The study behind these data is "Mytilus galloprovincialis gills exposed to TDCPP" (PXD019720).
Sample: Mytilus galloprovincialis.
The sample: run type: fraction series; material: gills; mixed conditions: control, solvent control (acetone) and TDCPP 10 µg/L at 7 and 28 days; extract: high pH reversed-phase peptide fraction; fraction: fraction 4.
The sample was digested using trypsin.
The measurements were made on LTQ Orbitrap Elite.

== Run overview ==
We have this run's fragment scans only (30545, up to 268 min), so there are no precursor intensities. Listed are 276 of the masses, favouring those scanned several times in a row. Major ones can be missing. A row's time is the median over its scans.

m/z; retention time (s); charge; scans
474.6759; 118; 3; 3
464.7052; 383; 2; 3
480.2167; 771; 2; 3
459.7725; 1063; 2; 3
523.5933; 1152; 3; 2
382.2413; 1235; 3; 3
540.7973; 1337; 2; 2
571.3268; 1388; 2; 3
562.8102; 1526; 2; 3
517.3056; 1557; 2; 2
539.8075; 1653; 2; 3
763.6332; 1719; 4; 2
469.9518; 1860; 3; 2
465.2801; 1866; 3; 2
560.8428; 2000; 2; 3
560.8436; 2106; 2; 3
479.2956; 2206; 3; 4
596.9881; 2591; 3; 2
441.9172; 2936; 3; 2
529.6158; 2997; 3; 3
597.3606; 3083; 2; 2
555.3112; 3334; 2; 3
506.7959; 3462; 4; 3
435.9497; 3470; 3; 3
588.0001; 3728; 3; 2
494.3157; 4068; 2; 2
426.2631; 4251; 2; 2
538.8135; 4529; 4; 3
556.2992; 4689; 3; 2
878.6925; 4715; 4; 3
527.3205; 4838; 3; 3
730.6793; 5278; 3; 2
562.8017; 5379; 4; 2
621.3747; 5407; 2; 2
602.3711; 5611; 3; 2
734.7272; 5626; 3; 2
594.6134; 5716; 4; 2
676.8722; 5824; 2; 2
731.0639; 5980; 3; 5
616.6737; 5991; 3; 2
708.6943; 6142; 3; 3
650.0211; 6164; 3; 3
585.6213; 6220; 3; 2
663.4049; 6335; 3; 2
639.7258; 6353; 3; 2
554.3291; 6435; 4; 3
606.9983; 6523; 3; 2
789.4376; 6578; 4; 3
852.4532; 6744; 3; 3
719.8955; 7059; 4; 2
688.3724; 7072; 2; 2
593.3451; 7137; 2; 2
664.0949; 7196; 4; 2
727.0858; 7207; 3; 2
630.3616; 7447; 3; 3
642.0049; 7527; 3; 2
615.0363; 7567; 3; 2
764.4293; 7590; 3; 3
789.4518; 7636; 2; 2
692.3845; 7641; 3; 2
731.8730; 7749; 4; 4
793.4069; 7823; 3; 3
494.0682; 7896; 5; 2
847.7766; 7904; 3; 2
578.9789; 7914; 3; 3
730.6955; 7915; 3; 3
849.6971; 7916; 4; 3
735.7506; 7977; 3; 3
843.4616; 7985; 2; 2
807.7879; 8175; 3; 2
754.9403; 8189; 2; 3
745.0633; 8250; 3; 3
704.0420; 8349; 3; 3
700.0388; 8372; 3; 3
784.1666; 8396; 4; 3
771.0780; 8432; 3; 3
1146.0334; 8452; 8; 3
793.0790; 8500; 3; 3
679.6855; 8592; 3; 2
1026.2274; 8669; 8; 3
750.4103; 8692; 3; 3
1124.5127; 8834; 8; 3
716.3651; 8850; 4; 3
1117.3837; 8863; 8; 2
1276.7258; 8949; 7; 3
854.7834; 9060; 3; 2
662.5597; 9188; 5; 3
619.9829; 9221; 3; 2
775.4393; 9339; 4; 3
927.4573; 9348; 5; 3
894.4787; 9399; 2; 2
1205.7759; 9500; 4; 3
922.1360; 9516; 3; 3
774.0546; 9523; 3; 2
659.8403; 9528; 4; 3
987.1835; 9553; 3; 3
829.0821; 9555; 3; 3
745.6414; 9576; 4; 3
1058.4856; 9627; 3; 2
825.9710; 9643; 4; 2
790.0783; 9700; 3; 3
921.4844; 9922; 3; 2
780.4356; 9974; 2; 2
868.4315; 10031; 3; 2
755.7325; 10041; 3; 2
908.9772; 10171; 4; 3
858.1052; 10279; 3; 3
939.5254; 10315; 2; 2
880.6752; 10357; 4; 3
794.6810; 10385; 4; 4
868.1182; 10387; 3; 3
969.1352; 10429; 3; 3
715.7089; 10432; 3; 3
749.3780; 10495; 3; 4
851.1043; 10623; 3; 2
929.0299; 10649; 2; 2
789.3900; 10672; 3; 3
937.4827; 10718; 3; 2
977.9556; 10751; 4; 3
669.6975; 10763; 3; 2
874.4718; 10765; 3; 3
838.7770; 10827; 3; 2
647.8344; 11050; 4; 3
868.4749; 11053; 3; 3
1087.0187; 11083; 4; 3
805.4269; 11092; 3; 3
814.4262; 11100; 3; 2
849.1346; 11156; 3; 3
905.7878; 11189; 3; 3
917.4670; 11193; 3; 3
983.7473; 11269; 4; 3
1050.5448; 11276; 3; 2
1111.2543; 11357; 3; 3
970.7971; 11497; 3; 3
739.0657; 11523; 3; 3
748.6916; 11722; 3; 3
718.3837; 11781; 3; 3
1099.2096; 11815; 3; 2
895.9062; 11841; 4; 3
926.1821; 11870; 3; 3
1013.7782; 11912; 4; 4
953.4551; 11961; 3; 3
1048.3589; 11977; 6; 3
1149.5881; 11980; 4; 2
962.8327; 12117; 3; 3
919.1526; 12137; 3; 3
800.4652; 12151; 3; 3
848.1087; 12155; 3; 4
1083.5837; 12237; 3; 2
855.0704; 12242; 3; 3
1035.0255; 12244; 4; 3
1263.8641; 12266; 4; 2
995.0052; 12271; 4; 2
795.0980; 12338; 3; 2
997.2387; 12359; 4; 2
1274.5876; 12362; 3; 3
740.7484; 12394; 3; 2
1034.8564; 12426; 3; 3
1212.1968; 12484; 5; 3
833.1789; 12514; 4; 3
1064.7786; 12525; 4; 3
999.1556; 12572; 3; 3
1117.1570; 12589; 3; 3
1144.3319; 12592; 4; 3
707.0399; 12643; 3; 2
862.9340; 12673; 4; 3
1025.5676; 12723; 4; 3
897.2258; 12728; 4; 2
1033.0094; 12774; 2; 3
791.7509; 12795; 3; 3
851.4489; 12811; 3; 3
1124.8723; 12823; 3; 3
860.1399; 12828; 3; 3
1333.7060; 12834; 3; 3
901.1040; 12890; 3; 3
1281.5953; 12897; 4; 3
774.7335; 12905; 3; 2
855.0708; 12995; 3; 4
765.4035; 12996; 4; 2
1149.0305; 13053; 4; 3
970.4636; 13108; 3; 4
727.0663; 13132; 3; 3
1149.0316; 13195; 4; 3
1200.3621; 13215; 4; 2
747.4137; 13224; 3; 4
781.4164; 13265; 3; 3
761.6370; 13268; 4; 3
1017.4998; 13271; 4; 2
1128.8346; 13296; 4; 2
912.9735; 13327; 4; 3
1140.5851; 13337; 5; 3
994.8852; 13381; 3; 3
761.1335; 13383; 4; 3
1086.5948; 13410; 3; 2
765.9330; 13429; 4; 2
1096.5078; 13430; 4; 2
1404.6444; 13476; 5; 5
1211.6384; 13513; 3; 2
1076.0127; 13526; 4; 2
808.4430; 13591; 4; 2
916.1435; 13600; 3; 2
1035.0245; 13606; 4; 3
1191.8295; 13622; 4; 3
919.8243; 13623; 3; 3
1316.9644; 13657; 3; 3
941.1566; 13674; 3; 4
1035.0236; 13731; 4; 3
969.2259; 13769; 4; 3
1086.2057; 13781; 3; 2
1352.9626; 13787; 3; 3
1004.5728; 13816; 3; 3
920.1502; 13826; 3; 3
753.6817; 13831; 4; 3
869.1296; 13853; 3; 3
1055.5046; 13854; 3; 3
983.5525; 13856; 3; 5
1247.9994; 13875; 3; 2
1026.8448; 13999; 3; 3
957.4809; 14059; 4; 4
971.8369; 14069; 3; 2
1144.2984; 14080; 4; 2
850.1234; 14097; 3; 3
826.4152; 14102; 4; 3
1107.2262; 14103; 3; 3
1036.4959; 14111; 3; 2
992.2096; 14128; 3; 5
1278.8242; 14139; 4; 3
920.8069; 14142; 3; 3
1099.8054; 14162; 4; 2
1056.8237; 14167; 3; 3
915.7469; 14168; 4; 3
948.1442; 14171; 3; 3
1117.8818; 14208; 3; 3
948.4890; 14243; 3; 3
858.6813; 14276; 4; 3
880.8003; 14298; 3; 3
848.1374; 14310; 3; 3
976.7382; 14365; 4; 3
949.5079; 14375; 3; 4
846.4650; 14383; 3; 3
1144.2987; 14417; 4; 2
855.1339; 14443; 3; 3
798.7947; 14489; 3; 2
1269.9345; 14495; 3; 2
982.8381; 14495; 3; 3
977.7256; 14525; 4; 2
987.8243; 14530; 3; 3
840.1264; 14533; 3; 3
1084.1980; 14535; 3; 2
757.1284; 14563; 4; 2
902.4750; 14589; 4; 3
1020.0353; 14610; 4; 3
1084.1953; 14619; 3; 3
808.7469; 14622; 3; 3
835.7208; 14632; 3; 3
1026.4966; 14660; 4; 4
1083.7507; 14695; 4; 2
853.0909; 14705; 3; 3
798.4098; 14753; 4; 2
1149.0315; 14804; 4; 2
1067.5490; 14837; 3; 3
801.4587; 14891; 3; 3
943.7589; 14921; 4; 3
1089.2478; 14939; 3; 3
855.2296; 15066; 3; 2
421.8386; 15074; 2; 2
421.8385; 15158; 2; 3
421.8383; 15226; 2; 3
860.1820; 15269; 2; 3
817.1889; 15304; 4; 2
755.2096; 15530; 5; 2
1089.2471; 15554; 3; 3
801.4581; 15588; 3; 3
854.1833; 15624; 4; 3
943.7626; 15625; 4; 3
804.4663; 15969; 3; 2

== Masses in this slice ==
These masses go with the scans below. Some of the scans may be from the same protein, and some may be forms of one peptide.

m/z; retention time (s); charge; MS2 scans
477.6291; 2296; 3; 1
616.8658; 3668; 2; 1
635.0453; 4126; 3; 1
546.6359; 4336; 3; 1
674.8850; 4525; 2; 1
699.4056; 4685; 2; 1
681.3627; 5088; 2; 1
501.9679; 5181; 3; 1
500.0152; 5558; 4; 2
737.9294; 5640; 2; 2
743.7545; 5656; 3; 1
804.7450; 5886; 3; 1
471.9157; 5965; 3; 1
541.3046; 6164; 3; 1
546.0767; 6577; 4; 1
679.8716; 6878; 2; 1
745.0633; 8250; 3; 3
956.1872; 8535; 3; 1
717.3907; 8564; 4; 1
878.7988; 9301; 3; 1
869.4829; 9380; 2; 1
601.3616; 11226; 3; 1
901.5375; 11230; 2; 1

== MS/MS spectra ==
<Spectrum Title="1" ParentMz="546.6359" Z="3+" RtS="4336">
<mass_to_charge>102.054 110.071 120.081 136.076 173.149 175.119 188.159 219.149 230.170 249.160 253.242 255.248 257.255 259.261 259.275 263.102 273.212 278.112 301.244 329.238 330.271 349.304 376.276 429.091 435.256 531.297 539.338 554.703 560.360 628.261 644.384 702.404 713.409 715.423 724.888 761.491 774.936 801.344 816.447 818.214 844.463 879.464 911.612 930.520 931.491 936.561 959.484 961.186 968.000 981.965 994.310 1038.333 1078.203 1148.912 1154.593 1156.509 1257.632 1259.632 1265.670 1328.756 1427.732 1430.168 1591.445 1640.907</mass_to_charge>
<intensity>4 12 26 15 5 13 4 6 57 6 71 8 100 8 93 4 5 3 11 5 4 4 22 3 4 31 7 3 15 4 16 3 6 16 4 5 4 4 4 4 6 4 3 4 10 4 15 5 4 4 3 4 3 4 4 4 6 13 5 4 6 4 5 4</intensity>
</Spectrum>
Peak identities: 175.119 y1, 329.238 b1, 531.297 b3, 644.384 b4, 715.423 b5, 844.463 b6, 959.484 b7, 930.520 y6-CH4SO, 301.244 a1, 931.491 a7, 102.054 imm E, 230.170 intact tag
Best hit: [+229.1629]-VSDLAEDM[+15.9949]K[+229.1629]R
Est. probability: 99%
Other possibilities: none found
From: a variant or close relative of Transgelin (MGAL_10B011673, A0A8B6E9J1)

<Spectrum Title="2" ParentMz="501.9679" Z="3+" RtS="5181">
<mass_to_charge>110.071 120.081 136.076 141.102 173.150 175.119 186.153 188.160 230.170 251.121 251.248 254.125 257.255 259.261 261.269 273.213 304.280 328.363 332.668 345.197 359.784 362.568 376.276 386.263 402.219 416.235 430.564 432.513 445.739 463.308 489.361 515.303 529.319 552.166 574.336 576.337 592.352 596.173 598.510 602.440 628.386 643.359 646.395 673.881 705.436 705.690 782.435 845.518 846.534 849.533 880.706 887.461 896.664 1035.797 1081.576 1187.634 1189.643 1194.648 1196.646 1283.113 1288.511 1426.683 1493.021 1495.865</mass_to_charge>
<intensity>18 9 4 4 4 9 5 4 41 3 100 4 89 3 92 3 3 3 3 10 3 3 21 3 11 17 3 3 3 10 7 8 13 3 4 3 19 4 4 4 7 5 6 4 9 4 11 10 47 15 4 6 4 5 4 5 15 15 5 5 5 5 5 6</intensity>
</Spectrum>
Peak identities: 376.276 y1, 463.308 y2, 592.352 y3, 705.436 y4, 345.197 b1, 416.235 b2, 529.319 b3, 643.359 b4, 574.336 y3-H2O, 782.435 b5-NH3, 230.170 intact tag
Best hit: [+229.1629]-DALNRLESK[+229.1629]
Est. probability: 99%
Other possibilities: none found
From: KY-like immunoglobulin-like domain-containing protein (MGAL_10B000226, A0A8B6E6F7)

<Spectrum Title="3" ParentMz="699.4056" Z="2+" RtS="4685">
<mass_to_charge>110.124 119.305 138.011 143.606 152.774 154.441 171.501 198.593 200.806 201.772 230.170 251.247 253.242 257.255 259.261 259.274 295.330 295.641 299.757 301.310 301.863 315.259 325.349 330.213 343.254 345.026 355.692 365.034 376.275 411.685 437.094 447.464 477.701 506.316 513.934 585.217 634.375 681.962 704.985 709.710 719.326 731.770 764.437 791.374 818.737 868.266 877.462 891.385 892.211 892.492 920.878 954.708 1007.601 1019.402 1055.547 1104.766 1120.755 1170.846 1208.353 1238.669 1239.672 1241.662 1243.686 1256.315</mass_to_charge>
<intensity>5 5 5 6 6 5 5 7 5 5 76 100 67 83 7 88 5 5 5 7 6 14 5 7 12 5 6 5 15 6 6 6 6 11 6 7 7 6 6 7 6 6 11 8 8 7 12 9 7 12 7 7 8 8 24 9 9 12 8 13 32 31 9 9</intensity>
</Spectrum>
Peak identities: 376.275 y1, 764.437 y5, 892.492 y6, 1055.547 y7, 343.254 b1, 506.316 b2, 634.375 b3, 315.259 a1, 230.170 intact tag
Best hit: [+229.1629]-IYQETGTK[+229.1629]
Est. probability: 90%
Other possibilities: none found
From: CFAP61 dimerisation domain-containing protein (MGAL_10B078472, A0A8B6FQD9)

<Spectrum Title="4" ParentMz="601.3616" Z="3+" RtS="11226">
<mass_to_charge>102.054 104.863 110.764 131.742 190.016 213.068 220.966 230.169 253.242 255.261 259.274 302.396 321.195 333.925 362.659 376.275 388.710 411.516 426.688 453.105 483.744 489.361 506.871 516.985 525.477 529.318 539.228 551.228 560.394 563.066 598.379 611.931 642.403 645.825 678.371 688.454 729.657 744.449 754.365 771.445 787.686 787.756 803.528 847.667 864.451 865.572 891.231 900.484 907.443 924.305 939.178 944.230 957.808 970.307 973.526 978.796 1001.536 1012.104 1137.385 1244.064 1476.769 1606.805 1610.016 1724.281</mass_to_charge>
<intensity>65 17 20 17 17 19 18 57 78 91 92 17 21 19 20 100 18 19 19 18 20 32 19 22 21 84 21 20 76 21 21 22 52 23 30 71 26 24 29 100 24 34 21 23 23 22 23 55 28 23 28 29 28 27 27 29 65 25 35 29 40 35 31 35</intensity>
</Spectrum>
Peak identities: 376.275 y1, 489.361 y2, 560.394 y3, 688.454 y4, 529.318 b3, 642.403 b4, 771.445 b5, 900.484 b6, 1001.536 b7, 102.054 imm E, 230.169 intact tag
Best hit: [+229.1629]-ALDIEETLQAIK[+229.1629]
Est. probability: 99%
Other possibilities: none found
From: receptor protein-tyrosine kinase (MGAL_10B044422, A0A8B6DH21)

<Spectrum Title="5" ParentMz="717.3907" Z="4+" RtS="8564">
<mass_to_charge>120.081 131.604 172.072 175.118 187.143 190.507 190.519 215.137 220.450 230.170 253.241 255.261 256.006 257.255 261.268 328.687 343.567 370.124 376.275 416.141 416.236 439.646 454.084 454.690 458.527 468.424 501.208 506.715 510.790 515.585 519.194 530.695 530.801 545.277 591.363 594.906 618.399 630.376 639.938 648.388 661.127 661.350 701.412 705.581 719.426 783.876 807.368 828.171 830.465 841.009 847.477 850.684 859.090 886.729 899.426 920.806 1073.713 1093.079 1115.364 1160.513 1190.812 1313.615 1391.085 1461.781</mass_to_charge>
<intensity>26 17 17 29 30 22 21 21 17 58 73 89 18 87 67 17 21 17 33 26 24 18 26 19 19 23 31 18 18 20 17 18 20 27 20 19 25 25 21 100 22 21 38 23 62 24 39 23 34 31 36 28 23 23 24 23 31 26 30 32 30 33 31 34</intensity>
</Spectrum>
Peak identities: 376.275 y1, 591.363 y3, 648.388 y4, 719.426 y5, 847.477 y6, 701.412 y11++, 416.236 b2, 545.277 b3, 807.368 b5, 630.376 y4-H2O, 830.465 y6-NH3, 416.141 int(DGEN), 120.081 imm F, 230.170 intact tag
Best hit: [+229.1629]-ADEFDK[+229.1629]DGENIITLQAGTNK[+229.1629]
Est. probability: 90%
Other possibilities: none found
From: Transgelin (MGAL_10B011673, A0A8B6E9J1)

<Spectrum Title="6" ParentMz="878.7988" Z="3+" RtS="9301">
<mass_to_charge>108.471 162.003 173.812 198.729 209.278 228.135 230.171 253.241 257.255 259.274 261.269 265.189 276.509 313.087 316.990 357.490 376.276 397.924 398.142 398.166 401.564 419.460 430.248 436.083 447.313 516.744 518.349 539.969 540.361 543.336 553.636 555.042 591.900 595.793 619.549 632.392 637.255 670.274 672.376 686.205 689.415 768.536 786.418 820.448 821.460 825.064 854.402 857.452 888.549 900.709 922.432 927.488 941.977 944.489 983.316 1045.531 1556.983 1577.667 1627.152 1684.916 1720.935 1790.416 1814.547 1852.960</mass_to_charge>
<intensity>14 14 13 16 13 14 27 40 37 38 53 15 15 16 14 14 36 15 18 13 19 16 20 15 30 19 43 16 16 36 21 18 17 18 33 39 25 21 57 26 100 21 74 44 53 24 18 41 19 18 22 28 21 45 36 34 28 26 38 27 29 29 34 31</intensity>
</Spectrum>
Peak identities: 376.276 y1, 447.313 y2, 518.349 y3, 632.392 y4, 689.415 y5, 820.448 y6, 430.248 b2, 543.336 b3, 672.376 b4, 786.418 b5, 857.452 b6, 944.489 b7, 1045.531 b8, 230.171 intact tag
Best hit: [+229.1629]-EALENASTNTEVLNVMGNAAK[+229.1629]
Est. probability: 99%
Other possibilities: none found
From: Charged multivesicular body protein 4 (MGAL_10B035934, A0A8B6C563)

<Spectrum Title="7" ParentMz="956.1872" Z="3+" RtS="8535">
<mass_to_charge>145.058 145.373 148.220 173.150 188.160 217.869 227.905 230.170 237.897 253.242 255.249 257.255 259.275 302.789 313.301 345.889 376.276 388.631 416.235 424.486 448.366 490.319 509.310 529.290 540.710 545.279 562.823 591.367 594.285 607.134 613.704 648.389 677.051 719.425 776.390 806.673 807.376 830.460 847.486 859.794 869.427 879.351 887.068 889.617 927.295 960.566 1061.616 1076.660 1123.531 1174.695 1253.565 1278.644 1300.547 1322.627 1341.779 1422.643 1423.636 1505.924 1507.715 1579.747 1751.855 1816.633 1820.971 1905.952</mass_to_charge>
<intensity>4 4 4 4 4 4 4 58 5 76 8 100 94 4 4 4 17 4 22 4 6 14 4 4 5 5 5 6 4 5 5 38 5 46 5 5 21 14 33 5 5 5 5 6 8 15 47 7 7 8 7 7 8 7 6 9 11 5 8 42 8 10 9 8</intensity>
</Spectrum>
Same neutral mass as scan 5, in a different charge state and at about the same time. Recurring here: scan 5's b2, b3, b5, y1, y3, y4, y5 and y6.
Peak identities: 376.276 y1, 490.319 y2, 591.367 y3, 648.389 y4, 719.425 y5, 847.486 y6, 960.566 y7, 1061.616 y8, 1174.695 y9, 416.235 b2, 545.279 b3, 807.376 b5, 830.460 y6-NH3, 230.170 intact tag
Best hit: [+229.1629]-ADEFDK[+229.1629]DGENIITLQAGTNK[+229.1629]
Est. probability: 99%
Other possibilities: none found
From: Transgelin (MGAL_10B011673, A0A8B6E9J1)

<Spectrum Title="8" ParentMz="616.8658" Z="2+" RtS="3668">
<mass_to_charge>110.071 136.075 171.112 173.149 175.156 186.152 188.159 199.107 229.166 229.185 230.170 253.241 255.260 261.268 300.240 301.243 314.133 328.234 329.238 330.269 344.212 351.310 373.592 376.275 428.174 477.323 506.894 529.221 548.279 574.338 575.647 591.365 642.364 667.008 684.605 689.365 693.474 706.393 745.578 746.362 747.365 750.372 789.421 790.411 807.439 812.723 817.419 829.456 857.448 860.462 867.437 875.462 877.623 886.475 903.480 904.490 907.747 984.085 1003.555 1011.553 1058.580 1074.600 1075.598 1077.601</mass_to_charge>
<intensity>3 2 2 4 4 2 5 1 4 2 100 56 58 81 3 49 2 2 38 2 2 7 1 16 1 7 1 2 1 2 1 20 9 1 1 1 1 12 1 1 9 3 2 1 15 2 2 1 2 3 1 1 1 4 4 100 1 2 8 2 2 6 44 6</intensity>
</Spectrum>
Peak identities: 376.275 y1, 477.323 y2, 591.365 y3, 706.393 y4, 807.439 y5, 904.490 y6, 329.238 b1, 642.364 b4, 857.448 b6, 574.338 y3-NH3, 689.365 y4-NH3, 789.421 y5-H2O, 790.411 y5-NH3, 886.475 y6-H2O, 301.243 a1, 829.456 a6, 314.133 int(PTD), 428.174 int(PTDN), 529.221 int(PTDNT), 230.170 intact tag
Best hit: [+229.1629]-VPTDNTK[+229.1629]
Est. probability: 99%
Other possibilities: none found
From: receptor protein-tyrosine kinase (MGAL_10B044422, A0A8B6DH21)

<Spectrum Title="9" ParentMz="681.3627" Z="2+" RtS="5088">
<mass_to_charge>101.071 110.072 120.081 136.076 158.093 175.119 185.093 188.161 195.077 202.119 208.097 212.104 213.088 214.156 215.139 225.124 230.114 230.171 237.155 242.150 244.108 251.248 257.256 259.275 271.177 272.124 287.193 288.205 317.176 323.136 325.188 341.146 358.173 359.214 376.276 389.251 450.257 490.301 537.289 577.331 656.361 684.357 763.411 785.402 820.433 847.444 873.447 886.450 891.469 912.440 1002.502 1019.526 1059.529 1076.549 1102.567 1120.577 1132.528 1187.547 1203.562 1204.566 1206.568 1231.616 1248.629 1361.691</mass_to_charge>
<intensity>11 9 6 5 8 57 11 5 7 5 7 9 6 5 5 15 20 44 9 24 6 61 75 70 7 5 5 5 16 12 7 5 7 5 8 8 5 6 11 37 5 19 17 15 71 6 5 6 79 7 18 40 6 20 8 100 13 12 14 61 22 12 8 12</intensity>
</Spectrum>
Peak identities: 175.119 y1, 288.205 y2, 389.251 y3, 490.301 y4, 577.331 y5, 763.411 y6, 820.433 y7, 891.469 y8, 1019.526 y9, 1120.577 y10, 1248.629 y11, 242.150 b2, 785.402 b7, 158.093 y1-NH3, 271.177 y2-NH3, 1002.502 y9-NH3, 1102.567 y10-H2O, 1231.616 y11-NH3, 225.124 b2-NH3, 325.188 b3-H2O, 214.156 a2, 202.119 int(QT-CO), 212.104 int(QT-H2O), 215.139 int(TL), 230.114 int(QT), 244.108 int(GW), 358.173 int(QTQ), 101.071 imm Q
Best hit: IQTQAGWSTTLR
Est. probability: 99%
Other possibilities: none found
From: Solute carrier family 25 (Mitochondrial phosphate transporter), member 3 (MGAL_10B006256, A0A8B6FIW7)

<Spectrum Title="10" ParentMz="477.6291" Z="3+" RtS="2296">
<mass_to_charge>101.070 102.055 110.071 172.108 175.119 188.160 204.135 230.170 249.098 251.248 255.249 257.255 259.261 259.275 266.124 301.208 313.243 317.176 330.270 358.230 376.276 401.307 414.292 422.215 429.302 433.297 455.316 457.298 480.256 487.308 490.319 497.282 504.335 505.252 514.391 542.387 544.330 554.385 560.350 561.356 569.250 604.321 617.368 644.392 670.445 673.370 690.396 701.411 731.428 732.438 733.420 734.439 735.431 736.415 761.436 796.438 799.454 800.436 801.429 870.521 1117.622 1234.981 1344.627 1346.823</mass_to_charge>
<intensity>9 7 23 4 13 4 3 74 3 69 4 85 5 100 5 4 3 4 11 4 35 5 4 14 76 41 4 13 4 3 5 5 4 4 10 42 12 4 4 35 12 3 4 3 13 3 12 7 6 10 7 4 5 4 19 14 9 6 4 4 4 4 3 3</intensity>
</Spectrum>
Peak identities: 376.276 y1, 433.297 y2, 561.356 y3, 457.298 b2, 544.330 b3, 870.521 b6, 429.302 a2, 101.070 imm Q, 230.170 intact tag
Best hit: [+229.1629]-NISVNIQGK[+229.1629]
Est. probability: 55%
Other possibilities: none found
From: Uncharacterized protein (MGAL_10B052875, A0A8B6ETJ6), if the peptide is right

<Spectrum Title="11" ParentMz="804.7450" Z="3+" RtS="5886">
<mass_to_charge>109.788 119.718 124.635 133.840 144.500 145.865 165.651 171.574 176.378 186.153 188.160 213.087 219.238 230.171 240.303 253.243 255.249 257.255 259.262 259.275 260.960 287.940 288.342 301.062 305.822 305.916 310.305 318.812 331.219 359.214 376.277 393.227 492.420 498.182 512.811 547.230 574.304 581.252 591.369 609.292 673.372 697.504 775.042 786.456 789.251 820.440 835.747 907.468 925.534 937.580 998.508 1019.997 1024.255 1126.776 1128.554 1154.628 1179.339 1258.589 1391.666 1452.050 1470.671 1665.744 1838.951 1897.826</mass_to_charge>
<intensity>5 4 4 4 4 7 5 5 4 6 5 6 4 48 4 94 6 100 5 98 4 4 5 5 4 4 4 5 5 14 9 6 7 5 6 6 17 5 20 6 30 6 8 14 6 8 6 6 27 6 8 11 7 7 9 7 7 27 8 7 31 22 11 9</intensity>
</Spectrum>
Peak identities: 376.277 y1, 591.369 y3, 820.440 y6, 907.468 y7, 1258.589 y10, 1470.671 y12, 1838.951 y15, 359.214 b1, 574.304 b4, 673.372 b5, 786.456 b6, 1154.628 b9, 925.534 b7-NH3, 331.219 a1, 230.171 intact tag
Best hit: [+229.1629]-EGSAVLRPDMGYSGGDSQK[+229.1629]
Est. probability: 99%
Other possibilities: none found
From: Transgelin (MGAL_10B011673, A0A8B6E9J1)

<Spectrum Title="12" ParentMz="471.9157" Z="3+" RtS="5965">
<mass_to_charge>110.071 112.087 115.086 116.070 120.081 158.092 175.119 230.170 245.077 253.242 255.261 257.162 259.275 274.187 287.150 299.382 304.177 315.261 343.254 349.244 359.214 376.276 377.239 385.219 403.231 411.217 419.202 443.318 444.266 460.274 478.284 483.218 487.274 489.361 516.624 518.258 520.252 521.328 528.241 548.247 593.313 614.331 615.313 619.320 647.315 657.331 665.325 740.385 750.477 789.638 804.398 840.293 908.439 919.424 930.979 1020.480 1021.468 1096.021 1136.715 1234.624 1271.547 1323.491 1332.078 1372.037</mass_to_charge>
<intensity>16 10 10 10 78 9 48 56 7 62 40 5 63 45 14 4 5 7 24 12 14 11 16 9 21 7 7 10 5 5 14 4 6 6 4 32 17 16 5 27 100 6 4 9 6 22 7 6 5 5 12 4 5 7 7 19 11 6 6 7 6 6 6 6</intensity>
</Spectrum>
Peak identities: 175.119 y1, 274.187 y2, 403.231 y3, 518.258 y4, 411.217 y6++, 377.239 b1, 478.284 b2, 593.313 b3, 740.385 b4, 158.092 y1-NH3, 257.162 y2-NH3, 385.219 y3-H2O, 657.331 y5-NH3, 804.398 y6-NH3, 919.424 y7-NH3, 1020.480 y8-NH3, 460.274 b2-H2O, 349.244 a1, 245.077 int(DE), 304.177 int(FR), 419.202 int(DFR), 520.252 int(TDFR), 548.247 int(FRDE), 112.087 imm R-NH3, 120.081 imm F, 230.170 intact tag
Best hit: [+229.1629]-FTDFRDEVR
Est. probability: 99%
Other possibilities: none found
From: CFAP61 dimerisation domain-containing protein (MGAL_10B078472, A0A8B6FQD9)

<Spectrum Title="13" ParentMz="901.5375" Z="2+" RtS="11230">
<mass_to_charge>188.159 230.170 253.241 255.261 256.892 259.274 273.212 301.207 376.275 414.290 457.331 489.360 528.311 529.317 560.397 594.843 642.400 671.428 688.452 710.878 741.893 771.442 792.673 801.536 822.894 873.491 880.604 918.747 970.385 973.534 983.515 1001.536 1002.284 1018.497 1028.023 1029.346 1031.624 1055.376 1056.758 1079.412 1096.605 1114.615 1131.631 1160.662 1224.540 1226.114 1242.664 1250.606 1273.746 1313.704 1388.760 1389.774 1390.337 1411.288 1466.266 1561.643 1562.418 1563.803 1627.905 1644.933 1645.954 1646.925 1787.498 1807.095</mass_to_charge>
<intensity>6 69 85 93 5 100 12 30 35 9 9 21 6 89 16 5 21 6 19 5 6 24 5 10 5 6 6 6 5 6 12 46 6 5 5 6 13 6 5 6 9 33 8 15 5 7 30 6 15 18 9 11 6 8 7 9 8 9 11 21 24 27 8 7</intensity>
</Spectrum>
The same neutral mass as scan 4, at another charge and at about the same time. Shared peaks include that scan's b3, b4, b5, b7, y1, y2, y3 and y4.
Peak identities: 376.275 y1, 489.360 y2, 560.397 y3, 688.452 y4, 801.536 y5, 1031.624 y7, 1160.662 y8, 1273.746 y9, 1388.760 y10, 301.207 b1, 414.290 b2, 529.317 b3, 642.400 b4, 771.442 b5, 1001.536 b7, 1114.615 b8, 1242.664 b9, 1313.704 b10, 671.428 y4-NH3, 983.515 b7-H2O, 1096.605 b8-H2O, 273.212 a1, 973.534 a7, 230.170 intact tag, 1389.774 y10 isotope
Best hit: [+229.1629]-ALDIEETLQAIK[+229.1629]
Est. probability: 99%
Other possibilities: none found
From: receptor protein-tyrosine kinase (MGAL_10B044422, A0A8B6DH21)

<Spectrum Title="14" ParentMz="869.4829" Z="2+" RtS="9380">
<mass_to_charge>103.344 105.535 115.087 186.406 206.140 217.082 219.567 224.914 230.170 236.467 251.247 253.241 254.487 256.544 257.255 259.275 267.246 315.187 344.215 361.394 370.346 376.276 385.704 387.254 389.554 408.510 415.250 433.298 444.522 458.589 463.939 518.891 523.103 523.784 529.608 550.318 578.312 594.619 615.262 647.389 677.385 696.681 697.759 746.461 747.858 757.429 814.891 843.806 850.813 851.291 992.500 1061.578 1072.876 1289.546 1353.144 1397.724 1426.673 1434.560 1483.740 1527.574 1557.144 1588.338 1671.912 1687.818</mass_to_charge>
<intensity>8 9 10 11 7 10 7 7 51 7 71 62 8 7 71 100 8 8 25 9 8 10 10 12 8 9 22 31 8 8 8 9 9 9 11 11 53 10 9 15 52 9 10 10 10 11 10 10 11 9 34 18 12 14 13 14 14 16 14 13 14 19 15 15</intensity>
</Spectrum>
Peak identities: 376.276 y1, 433.298 y2, 647.389 y4, 746.461 y5, 1061.578 y7, 344.215 b1, 415.250 b2, 578.312 b3, 677.385 b4, 992.500 b6, 387.254 a2, 550.318 a3, 230.170 intact tag
Best hit: [+229.1629]-NAYVWEVVDGK[+229.1629]
Est. probability: 99%
Other possibilities: none found
From: Arp2/3 complex 41 kDa subunit (MGAL_10B001412, A0A8B6FA18)

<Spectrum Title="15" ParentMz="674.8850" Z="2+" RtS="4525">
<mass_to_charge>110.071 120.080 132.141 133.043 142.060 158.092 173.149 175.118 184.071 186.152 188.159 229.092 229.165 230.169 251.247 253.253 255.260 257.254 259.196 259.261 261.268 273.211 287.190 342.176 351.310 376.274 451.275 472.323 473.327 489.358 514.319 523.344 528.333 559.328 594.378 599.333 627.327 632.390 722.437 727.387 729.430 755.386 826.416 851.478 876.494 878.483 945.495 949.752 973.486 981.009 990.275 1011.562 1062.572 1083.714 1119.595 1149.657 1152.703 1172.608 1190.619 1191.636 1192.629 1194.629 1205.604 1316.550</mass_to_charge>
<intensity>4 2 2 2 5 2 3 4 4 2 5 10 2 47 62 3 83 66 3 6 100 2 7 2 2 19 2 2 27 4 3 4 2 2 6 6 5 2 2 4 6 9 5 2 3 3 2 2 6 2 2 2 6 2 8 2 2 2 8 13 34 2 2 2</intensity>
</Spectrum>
Peak identities: 376.274 y1, 523.344 y2, 594.378 y3, 722.437 y4, 851.478 y5, 1062.572 y7, 287.190 b1, 627.327 b4, 755.386 b5, 826.416 b6, 973.486 b7, 259.196 a1, 599.333 a4, 727.387 a5, 945.495 a7, 120.080 imm F, 230.169 intact tag
Best hit: [+229.1629]-GPNEQAFK[+229.1629]
Est. probability: 90%
Other possibilities: none found
From: UspA domain-containing protein (MGAL_10B067044, A0A8B6GA85)

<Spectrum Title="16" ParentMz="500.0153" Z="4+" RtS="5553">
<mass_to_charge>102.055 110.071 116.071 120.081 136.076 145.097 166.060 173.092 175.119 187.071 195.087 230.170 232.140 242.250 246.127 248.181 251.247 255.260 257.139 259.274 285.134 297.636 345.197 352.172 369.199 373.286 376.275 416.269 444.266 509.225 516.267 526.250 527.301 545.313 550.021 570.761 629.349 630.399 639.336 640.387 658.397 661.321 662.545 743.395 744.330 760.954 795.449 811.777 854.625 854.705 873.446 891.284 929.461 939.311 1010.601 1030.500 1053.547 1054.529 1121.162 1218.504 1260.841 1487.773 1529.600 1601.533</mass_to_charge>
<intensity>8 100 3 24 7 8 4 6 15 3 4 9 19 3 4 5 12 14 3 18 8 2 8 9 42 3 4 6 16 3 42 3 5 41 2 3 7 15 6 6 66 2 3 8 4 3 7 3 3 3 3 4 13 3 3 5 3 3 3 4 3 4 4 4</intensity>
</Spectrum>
Peak identities: 175.119 y1, 232.140 y2, 369.199 y3, 516.267 y4, 629.349 y5, 743.395 y6, 929.461 y8, 1030.500 y9, 345.197 b1, 444.266 b2, 545.313 b3, 658.397 b4, 795.449 b5, 352.172 y3-NH3, 661.321 y12-H2O++, 527.301 b3-H2O, 640.387 b4-H2O, 416.269 a2, 630.399 a4, 145.097 int(TA-CO), 173.092 int(TA), 187.071 int(GE), 195.087 int(HG), 257.139 int(FH-CO), 285.134 int(FH), 102.055 imm E, 110.071 imm H, 120.081 imm F, 230.170 intact tag
Best hit: [+229.1629]-DVTLHTATGENLFHGR
Est. probability: 99%
Other possibilities: none found
From: KY-like immunoglobulin-like domain-containing protein (MGAL_10B000226, A0A8B6E6F7)

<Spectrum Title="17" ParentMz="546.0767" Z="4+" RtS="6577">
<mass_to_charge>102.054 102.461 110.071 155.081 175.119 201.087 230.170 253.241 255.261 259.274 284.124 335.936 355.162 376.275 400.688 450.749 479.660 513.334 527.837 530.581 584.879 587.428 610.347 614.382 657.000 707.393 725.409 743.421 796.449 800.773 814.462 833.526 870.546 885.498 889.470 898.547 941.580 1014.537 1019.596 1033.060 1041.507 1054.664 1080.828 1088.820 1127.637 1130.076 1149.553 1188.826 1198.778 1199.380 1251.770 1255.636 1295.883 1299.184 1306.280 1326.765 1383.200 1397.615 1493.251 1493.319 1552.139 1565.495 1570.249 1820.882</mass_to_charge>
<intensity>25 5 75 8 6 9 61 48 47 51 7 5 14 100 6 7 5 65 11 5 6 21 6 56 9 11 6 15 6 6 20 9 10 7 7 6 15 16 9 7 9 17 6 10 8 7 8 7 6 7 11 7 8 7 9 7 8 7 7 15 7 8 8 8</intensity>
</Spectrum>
Peak identities: 376.275 y1, 513.334 y2, 614.382 y3, 743.421 y4, 814.462 y5, 885.498 y6, 1014.537 y7, 587.428 b1, 870.546 b4, 941.580 b5, 1054.664 b6, 527.837 b6++, 725.409 y4-H2O, 796.449 y5-H2O, 155.081 int(PG), 201.087 int(EA), 284.124 int(PGE), 355.162 int(PGEA), 102.054 imm E, 110.071 imm H, 230.170 intact tag
Best hit: [+229.1629]-K[+229.1629]PGEAIIEAAETHK[+229.1629]
Est. probability: 99%
Other possibilities: none found
From: UspA domain-containing protein (MGAL_10B067044, A0A8B6GA85)

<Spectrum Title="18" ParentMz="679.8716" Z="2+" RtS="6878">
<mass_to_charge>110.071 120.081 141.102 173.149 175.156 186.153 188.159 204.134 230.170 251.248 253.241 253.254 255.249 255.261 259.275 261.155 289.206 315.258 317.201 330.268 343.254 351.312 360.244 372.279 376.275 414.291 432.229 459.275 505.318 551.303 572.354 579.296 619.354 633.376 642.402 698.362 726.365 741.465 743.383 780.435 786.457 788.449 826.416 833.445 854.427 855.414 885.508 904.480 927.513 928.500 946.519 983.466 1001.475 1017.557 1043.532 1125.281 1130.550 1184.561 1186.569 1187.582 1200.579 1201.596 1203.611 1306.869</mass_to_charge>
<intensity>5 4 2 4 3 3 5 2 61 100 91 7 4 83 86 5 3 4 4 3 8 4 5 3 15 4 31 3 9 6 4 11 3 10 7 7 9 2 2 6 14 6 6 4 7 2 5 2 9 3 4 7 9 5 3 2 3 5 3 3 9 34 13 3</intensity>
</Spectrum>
Peak identities: 376.275 y1, 505.318 y2, 633.376 y3, 927.513 y5, 317.201 b1, 432.229 b2, 579.296 b3, 726.365 b4, 854.427 b5, 983.466 b6, 289.206 a1, 551.303 a3, 120.081 imm F, 230.170 intact tag
Best hit: [+229.1629]-SDFFQEK[+229.1629]
Est. probability: 99%
Other possibilities: none found
From: KY-like immunoglobulin-like domain-containing protein (MGAL_10B000226, A0A8B6E6F7)

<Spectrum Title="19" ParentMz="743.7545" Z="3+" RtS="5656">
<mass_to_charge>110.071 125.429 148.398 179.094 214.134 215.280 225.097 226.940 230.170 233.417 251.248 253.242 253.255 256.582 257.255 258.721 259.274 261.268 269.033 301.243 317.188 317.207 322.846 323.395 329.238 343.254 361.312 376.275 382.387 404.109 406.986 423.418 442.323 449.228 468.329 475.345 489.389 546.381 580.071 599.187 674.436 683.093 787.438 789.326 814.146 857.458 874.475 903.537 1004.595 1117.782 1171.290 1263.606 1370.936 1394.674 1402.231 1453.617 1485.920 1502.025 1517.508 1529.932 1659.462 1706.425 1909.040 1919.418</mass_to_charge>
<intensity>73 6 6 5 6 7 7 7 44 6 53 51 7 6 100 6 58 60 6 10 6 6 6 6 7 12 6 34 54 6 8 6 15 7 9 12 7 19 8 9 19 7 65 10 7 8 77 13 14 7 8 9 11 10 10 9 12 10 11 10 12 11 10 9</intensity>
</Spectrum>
Peak identities: 376.275 y1, 475.345 y2, 546.381 y3, 674.436 y4, 903.537 y6, 1004.595 y7, 343.254 b1, 442.323 b2, 787.438 b5, 874.475 b6, 110.071 imm H, 230.170 intact tag
Best hit: [+229.1629]-LVTEDSHTITTQQAVK[+229.1629]
Est. probability: 99%
Other possibilities: none found
From: Triokinase/FMN cyclase (MGAL_10B079231, A0A8B6CPN8)

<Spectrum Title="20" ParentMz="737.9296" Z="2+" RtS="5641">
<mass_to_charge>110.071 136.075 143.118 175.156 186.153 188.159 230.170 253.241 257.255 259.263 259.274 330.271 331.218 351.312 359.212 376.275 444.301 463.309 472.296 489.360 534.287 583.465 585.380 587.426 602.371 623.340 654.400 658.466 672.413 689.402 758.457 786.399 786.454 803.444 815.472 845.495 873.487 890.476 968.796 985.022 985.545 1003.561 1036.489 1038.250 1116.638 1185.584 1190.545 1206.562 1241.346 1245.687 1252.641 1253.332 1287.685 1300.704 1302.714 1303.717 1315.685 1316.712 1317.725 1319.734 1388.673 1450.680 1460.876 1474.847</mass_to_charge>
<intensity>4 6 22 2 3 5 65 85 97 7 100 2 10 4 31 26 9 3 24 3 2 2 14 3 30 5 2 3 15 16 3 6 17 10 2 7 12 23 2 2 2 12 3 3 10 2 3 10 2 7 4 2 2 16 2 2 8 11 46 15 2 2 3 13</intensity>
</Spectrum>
Peak identities: 376.275 y1, 602.371 y3, 689.402 y4, 803.444 y5, 890.476 y6, 1003.561 y7, 1116.638 y8, 359.212 b1, 472.296 b2, 585.380 b3, 672.413 b4, 786.454 b5, 873.487 b6, 985.545 y7-H2O, 654.400 b4-H2O, 331.218 a1, 444.301 a2, 758.457 a5, 845.495 a6, 1474.847 precursor, 230.170 intact tag
Best hit: [+229.1629]-ELLSNSPEK[+229.1629]
Est. probability: 99%
Other possibilities: none found
From: CFAP61 dimerisation domain-containing protein (MGAL_10B078472, A0A8B6FQD9)

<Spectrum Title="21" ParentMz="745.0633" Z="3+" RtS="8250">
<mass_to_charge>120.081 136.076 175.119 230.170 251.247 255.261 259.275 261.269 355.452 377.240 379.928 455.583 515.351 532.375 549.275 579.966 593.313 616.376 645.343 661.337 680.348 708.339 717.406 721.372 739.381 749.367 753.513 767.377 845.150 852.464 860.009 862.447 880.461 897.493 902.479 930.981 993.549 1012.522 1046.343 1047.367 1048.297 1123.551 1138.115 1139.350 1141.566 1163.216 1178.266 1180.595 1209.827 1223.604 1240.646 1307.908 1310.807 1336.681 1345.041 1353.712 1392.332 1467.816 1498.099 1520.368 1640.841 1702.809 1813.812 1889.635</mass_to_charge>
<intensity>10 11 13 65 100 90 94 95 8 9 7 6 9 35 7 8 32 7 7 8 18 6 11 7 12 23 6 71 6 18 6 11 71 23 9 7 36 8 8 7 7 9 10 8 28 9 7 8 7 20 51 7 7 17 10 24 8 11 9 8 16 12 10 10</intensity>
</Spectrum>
Peak identities: 175.119 y1, 532.375 y2, 897.493 y5, 1012.522 y6, 1141.566 y7, 1240.646 y8, 1353.712 y9, 1640.841 y12, 377.240 b1, 593.313 b3, 680.348 b4, 767.377 b5, 880.461 b6, 993.549 b7, 1336.681 b10, 515.351 y2-NH3, 717.406 y4-NH3, 1123.551 y7-H2O, 1223.604 y8-NH3, 749.367 b5-H2O, 862.447 b6-H2O, 852.464 a6, 739.381 precursor-NH3+++, 120.081 imm F, 136.076 imm Y, 230.170 intact tag
Best hit: [+229.1629]-FTDSSLIVEDYSDK[+229.1629]R
Est. probability: 99%
Other possibilities: none found
From: KY-like immunoglobulin-like domain-containing protein (MGAL_10B000226, A0A8B6E6F7)

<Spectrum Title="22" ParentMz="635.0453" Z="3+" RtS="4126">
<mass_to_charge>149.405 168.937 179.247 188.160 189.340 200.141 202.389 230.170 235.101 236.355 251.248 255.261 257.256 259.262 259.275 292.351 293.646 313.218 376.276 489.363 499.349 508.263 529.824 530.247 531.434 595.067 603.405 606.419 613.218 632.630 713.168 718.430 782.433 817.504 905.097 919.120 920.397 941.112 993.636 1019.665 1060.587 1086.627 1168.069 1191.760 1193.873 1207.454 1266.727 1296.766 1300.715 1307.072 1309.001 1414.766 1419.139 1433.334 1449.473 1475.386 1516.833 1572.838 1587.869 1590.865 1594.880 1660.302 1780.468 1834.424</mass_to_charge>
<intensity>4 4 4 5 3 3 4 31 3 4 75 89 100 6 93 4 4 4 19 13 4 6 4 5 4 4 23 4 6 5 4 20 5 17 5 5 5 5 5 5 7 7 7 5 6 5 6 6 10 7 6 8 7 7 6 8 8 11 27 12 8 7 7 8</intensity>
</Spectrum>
Peak identities: 376.276 y1, 489.363 y2, 603.405 y3, 718.430 y4, 817.504 y5, 1060.587 y7, 1086.627 b5, 1300.715 b7, 1414.766 b8, 230.170 intact tag
Best hit: [+229.1629]-K[+229.1629]QQNEVDNLK[+229.1629]
Est. probability: 99%
Other possibilities: none found
From: UspA domain-containing protein (MGAL_10B067044, A0A8B6GA85)

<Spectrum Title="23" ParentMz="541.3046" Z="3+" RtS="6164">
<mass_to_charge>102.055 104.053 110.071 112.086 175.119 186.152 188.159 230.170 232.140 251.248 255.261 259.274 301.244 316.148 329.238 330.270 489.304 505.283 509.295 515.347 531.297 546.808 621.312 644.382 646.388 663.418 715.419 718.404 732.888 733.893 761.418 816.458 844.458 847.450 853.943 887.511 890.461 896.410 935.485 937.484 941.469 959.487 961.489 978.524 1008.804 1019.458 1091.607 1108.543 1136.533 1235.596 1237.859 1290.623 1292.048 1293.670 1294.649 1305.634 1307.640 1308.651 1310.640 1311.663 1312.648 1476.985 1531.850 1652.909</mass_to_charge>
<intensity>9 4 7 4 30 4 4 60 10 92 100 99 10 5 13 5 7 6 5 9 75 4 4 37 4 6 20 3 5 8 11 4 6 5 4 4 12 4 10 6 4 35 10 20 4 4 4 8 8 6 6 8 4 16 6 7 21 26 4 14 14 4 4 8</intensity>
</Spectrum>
Compared with scan 1, this peptide measures about 15.99 Da lighter. Shared peaks include that scan's b1, b3, b4, b5, b6, b7 and y1.
Peak identities: 175.119 y1, 663.418 y3, 978.524 y6, 1091.607 y7, 1293.670 y9, 329.238 b1, 531.297 b3, 644.382 b4, 715.419 b5, 844.458 b6, 959.487 b7, 515.347 y2-NH3, 646.388 y3-NH3, 761.418 y4-NH3, 890.461 y5-NH3, 961.489 y6-NH3, 941.469 b7-H2O, 301.244 a1, 316.148 int(SDL), 102.055 imm E, 104.053 imm M, 112.086 imm R-NH3, 230.170 intact tag
Best hit: [+229.1629]-VSDLAEDMK[+229.1629]R
Est. probability: 99%
Other possibilities: none found
From: a variant or close relative of Transgelin (MGAL_10B011673, A0A8B6E9J1)

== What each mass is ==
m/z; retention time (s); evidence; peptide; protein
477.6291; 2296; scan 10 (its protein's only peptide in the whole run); [+229.1629]-NISVNIQGK[+229.1629] (uncertain); Uncharacterized protein (A0A8B6ETJ6), if the peptide is right (rests on one peptide)
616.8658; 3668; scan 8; [+229.1629]-VPTDNTK[+229.1629]; receptor protein-tyrosine kinase (A0A8B6DH21)
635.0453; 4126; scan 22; [+229.1629]-K[+229.1629]QQNEVDNLK[+229.1629]; UspA domain-containing protein (A0A8B6GA85)
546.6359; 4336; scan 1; [+229.1629]-VSDLAEDM[+15.9949]K[+229.1629]R; a variant or close relative of Transgelin (A0A8B6E9J1)
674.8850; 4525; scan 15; [+229.1629]-GPNEQAFK[+229.1629]; UspA domain-containing protein (A0A8B6GA85)
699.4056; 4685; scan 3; [+229.1629]-IYQETGTK[+229.1629]; CFAP61 dimerisation domain-containing protein (A0A8B6FQD9)
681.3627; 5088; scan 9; IQTQAGWSTTLR; Solute carrier family 25 (Mitochondrial phosphate transporter), member 3 (A0A8B6FIW7)
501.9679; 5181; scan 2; [+229.1629]-DALNRLESK[+229.1629]; KY-like immunoglobulin-like domain-containing protein (A0A8B6E6F7)
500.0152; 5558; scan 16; [+229.1629]-DVTLHTATGENLFHGR; KY-like immunoglobulin-like domain-containing protein (A0A8B6E6F7)
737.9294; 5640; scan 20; [+229.1629]-ELLSNSPEK[+229.1629]; CFAP61 dimerisation domain-containing protein (A0A8B6FQD9)
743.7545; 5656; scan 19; [+229.1629]-LVTEDSHTITTQQAVK[+229.1629]; Triokinase/FMN cyclase (A0A8B6CPN8)
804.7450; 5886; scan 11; [+229.1629]-EGSAVLRPDMGYSGGDSQK[+229.1629]; Transgelin (A0A8B6E9J1)
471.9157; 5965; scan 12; [+229.1629]-FTDFRDEVR; CFAP61 dimerisation domain-containing protein (A0A8B6FQD9)
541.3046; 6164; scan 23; [+229.1629]-VSDLAEDMK[+229.1629]R; a variant or close relative of Transgelin (A0A8B6E9J1)
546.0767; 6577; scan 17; [+229.1629]-K[+229.1629]PGEAIIEAAETHK[+229.1629]; UspA domain-containing protein (A0A8B6GA85)
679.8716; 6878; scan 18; [+229.1629]-SDFFQEK[+229.1629]; KY-like immunoglobulin-like domain-containing protein (A0A8B6E6F7)
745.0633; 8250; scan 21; [+229.1629]-FTDSSLIVEDYSDK[+229.1629]R; KY-like immunoglobulin-like domain-containing protein (A0A8B6E6F7)
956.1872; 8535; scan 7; [+229.1629]-ADEFDK[+229.1629]DGENIITLQAGTNK[+229.1629]; Transgelin (A0A8B6E9J1)
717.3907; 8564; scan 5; [+229.1629]-ADEFDK[+229.1629]DGENIITLQAGTNK[+229.1629]; Transgelin (A0A8B6E9J1)
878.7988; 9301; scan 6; [+229.1629]-EALENASTNTEVLNVMGNAAK[+229.1629]; Charged multivesicular body protein 4 (A0A8B6C563)
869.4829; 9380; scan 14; [+229.1629]-NAYVWEVVDGK[+229.1629]; Arp2/3 complex 41 kDa subunit (A0A8B6FA18)
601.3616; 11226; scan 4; [+229.1629]-ALDIEETLQAIK[+229.1629]; receptor protein-tyrosine kinase (A0A8B6DH21)
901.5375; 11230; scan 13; [+229.1629]-ALDIEETLQAIK[+229.1629]; receptor protein-tyrosine kinase (A0A8B6DH21)

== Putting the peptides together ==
- Scans 1, 5, 7, 11 and 23: 3 peptides of Transgelin (MGAL_10B011673, A0A8B6E9J1) or of its close relatives.
- Scans 2, 16, 18 and 21: 4 peptides of KY-like immunoglobulin-like domain-containing protein (MGAL_10B000226, A0A8B6E6F7). These scans cover residues 4-18, 311-317, 791-799 and 916-931 of its 1090 residues.
- Scans 3, 12 and 20: 3 peptides of CFAP61 dimerisation domain-containing protein (MGAL_10B078472, A0A8B6FQD9). These scans cover residues 148-165 and 195-202 of its 229 residues.
- Scans 4, 8 and 13: 2 peptides of receptor protein-tyrosine kinase (MGAL_10B044422, A0A8B6DH21). These scans cover residues 172-178 and 320-331 of its 1050 residues.
- Scans 15, 17 and 22: 3 peptides of UspA domain-containing protein (MGAL_10B067044, A0A8B6GA85). These scans cover residues 69-78, 89-96 and 108-121 of its 160 residues.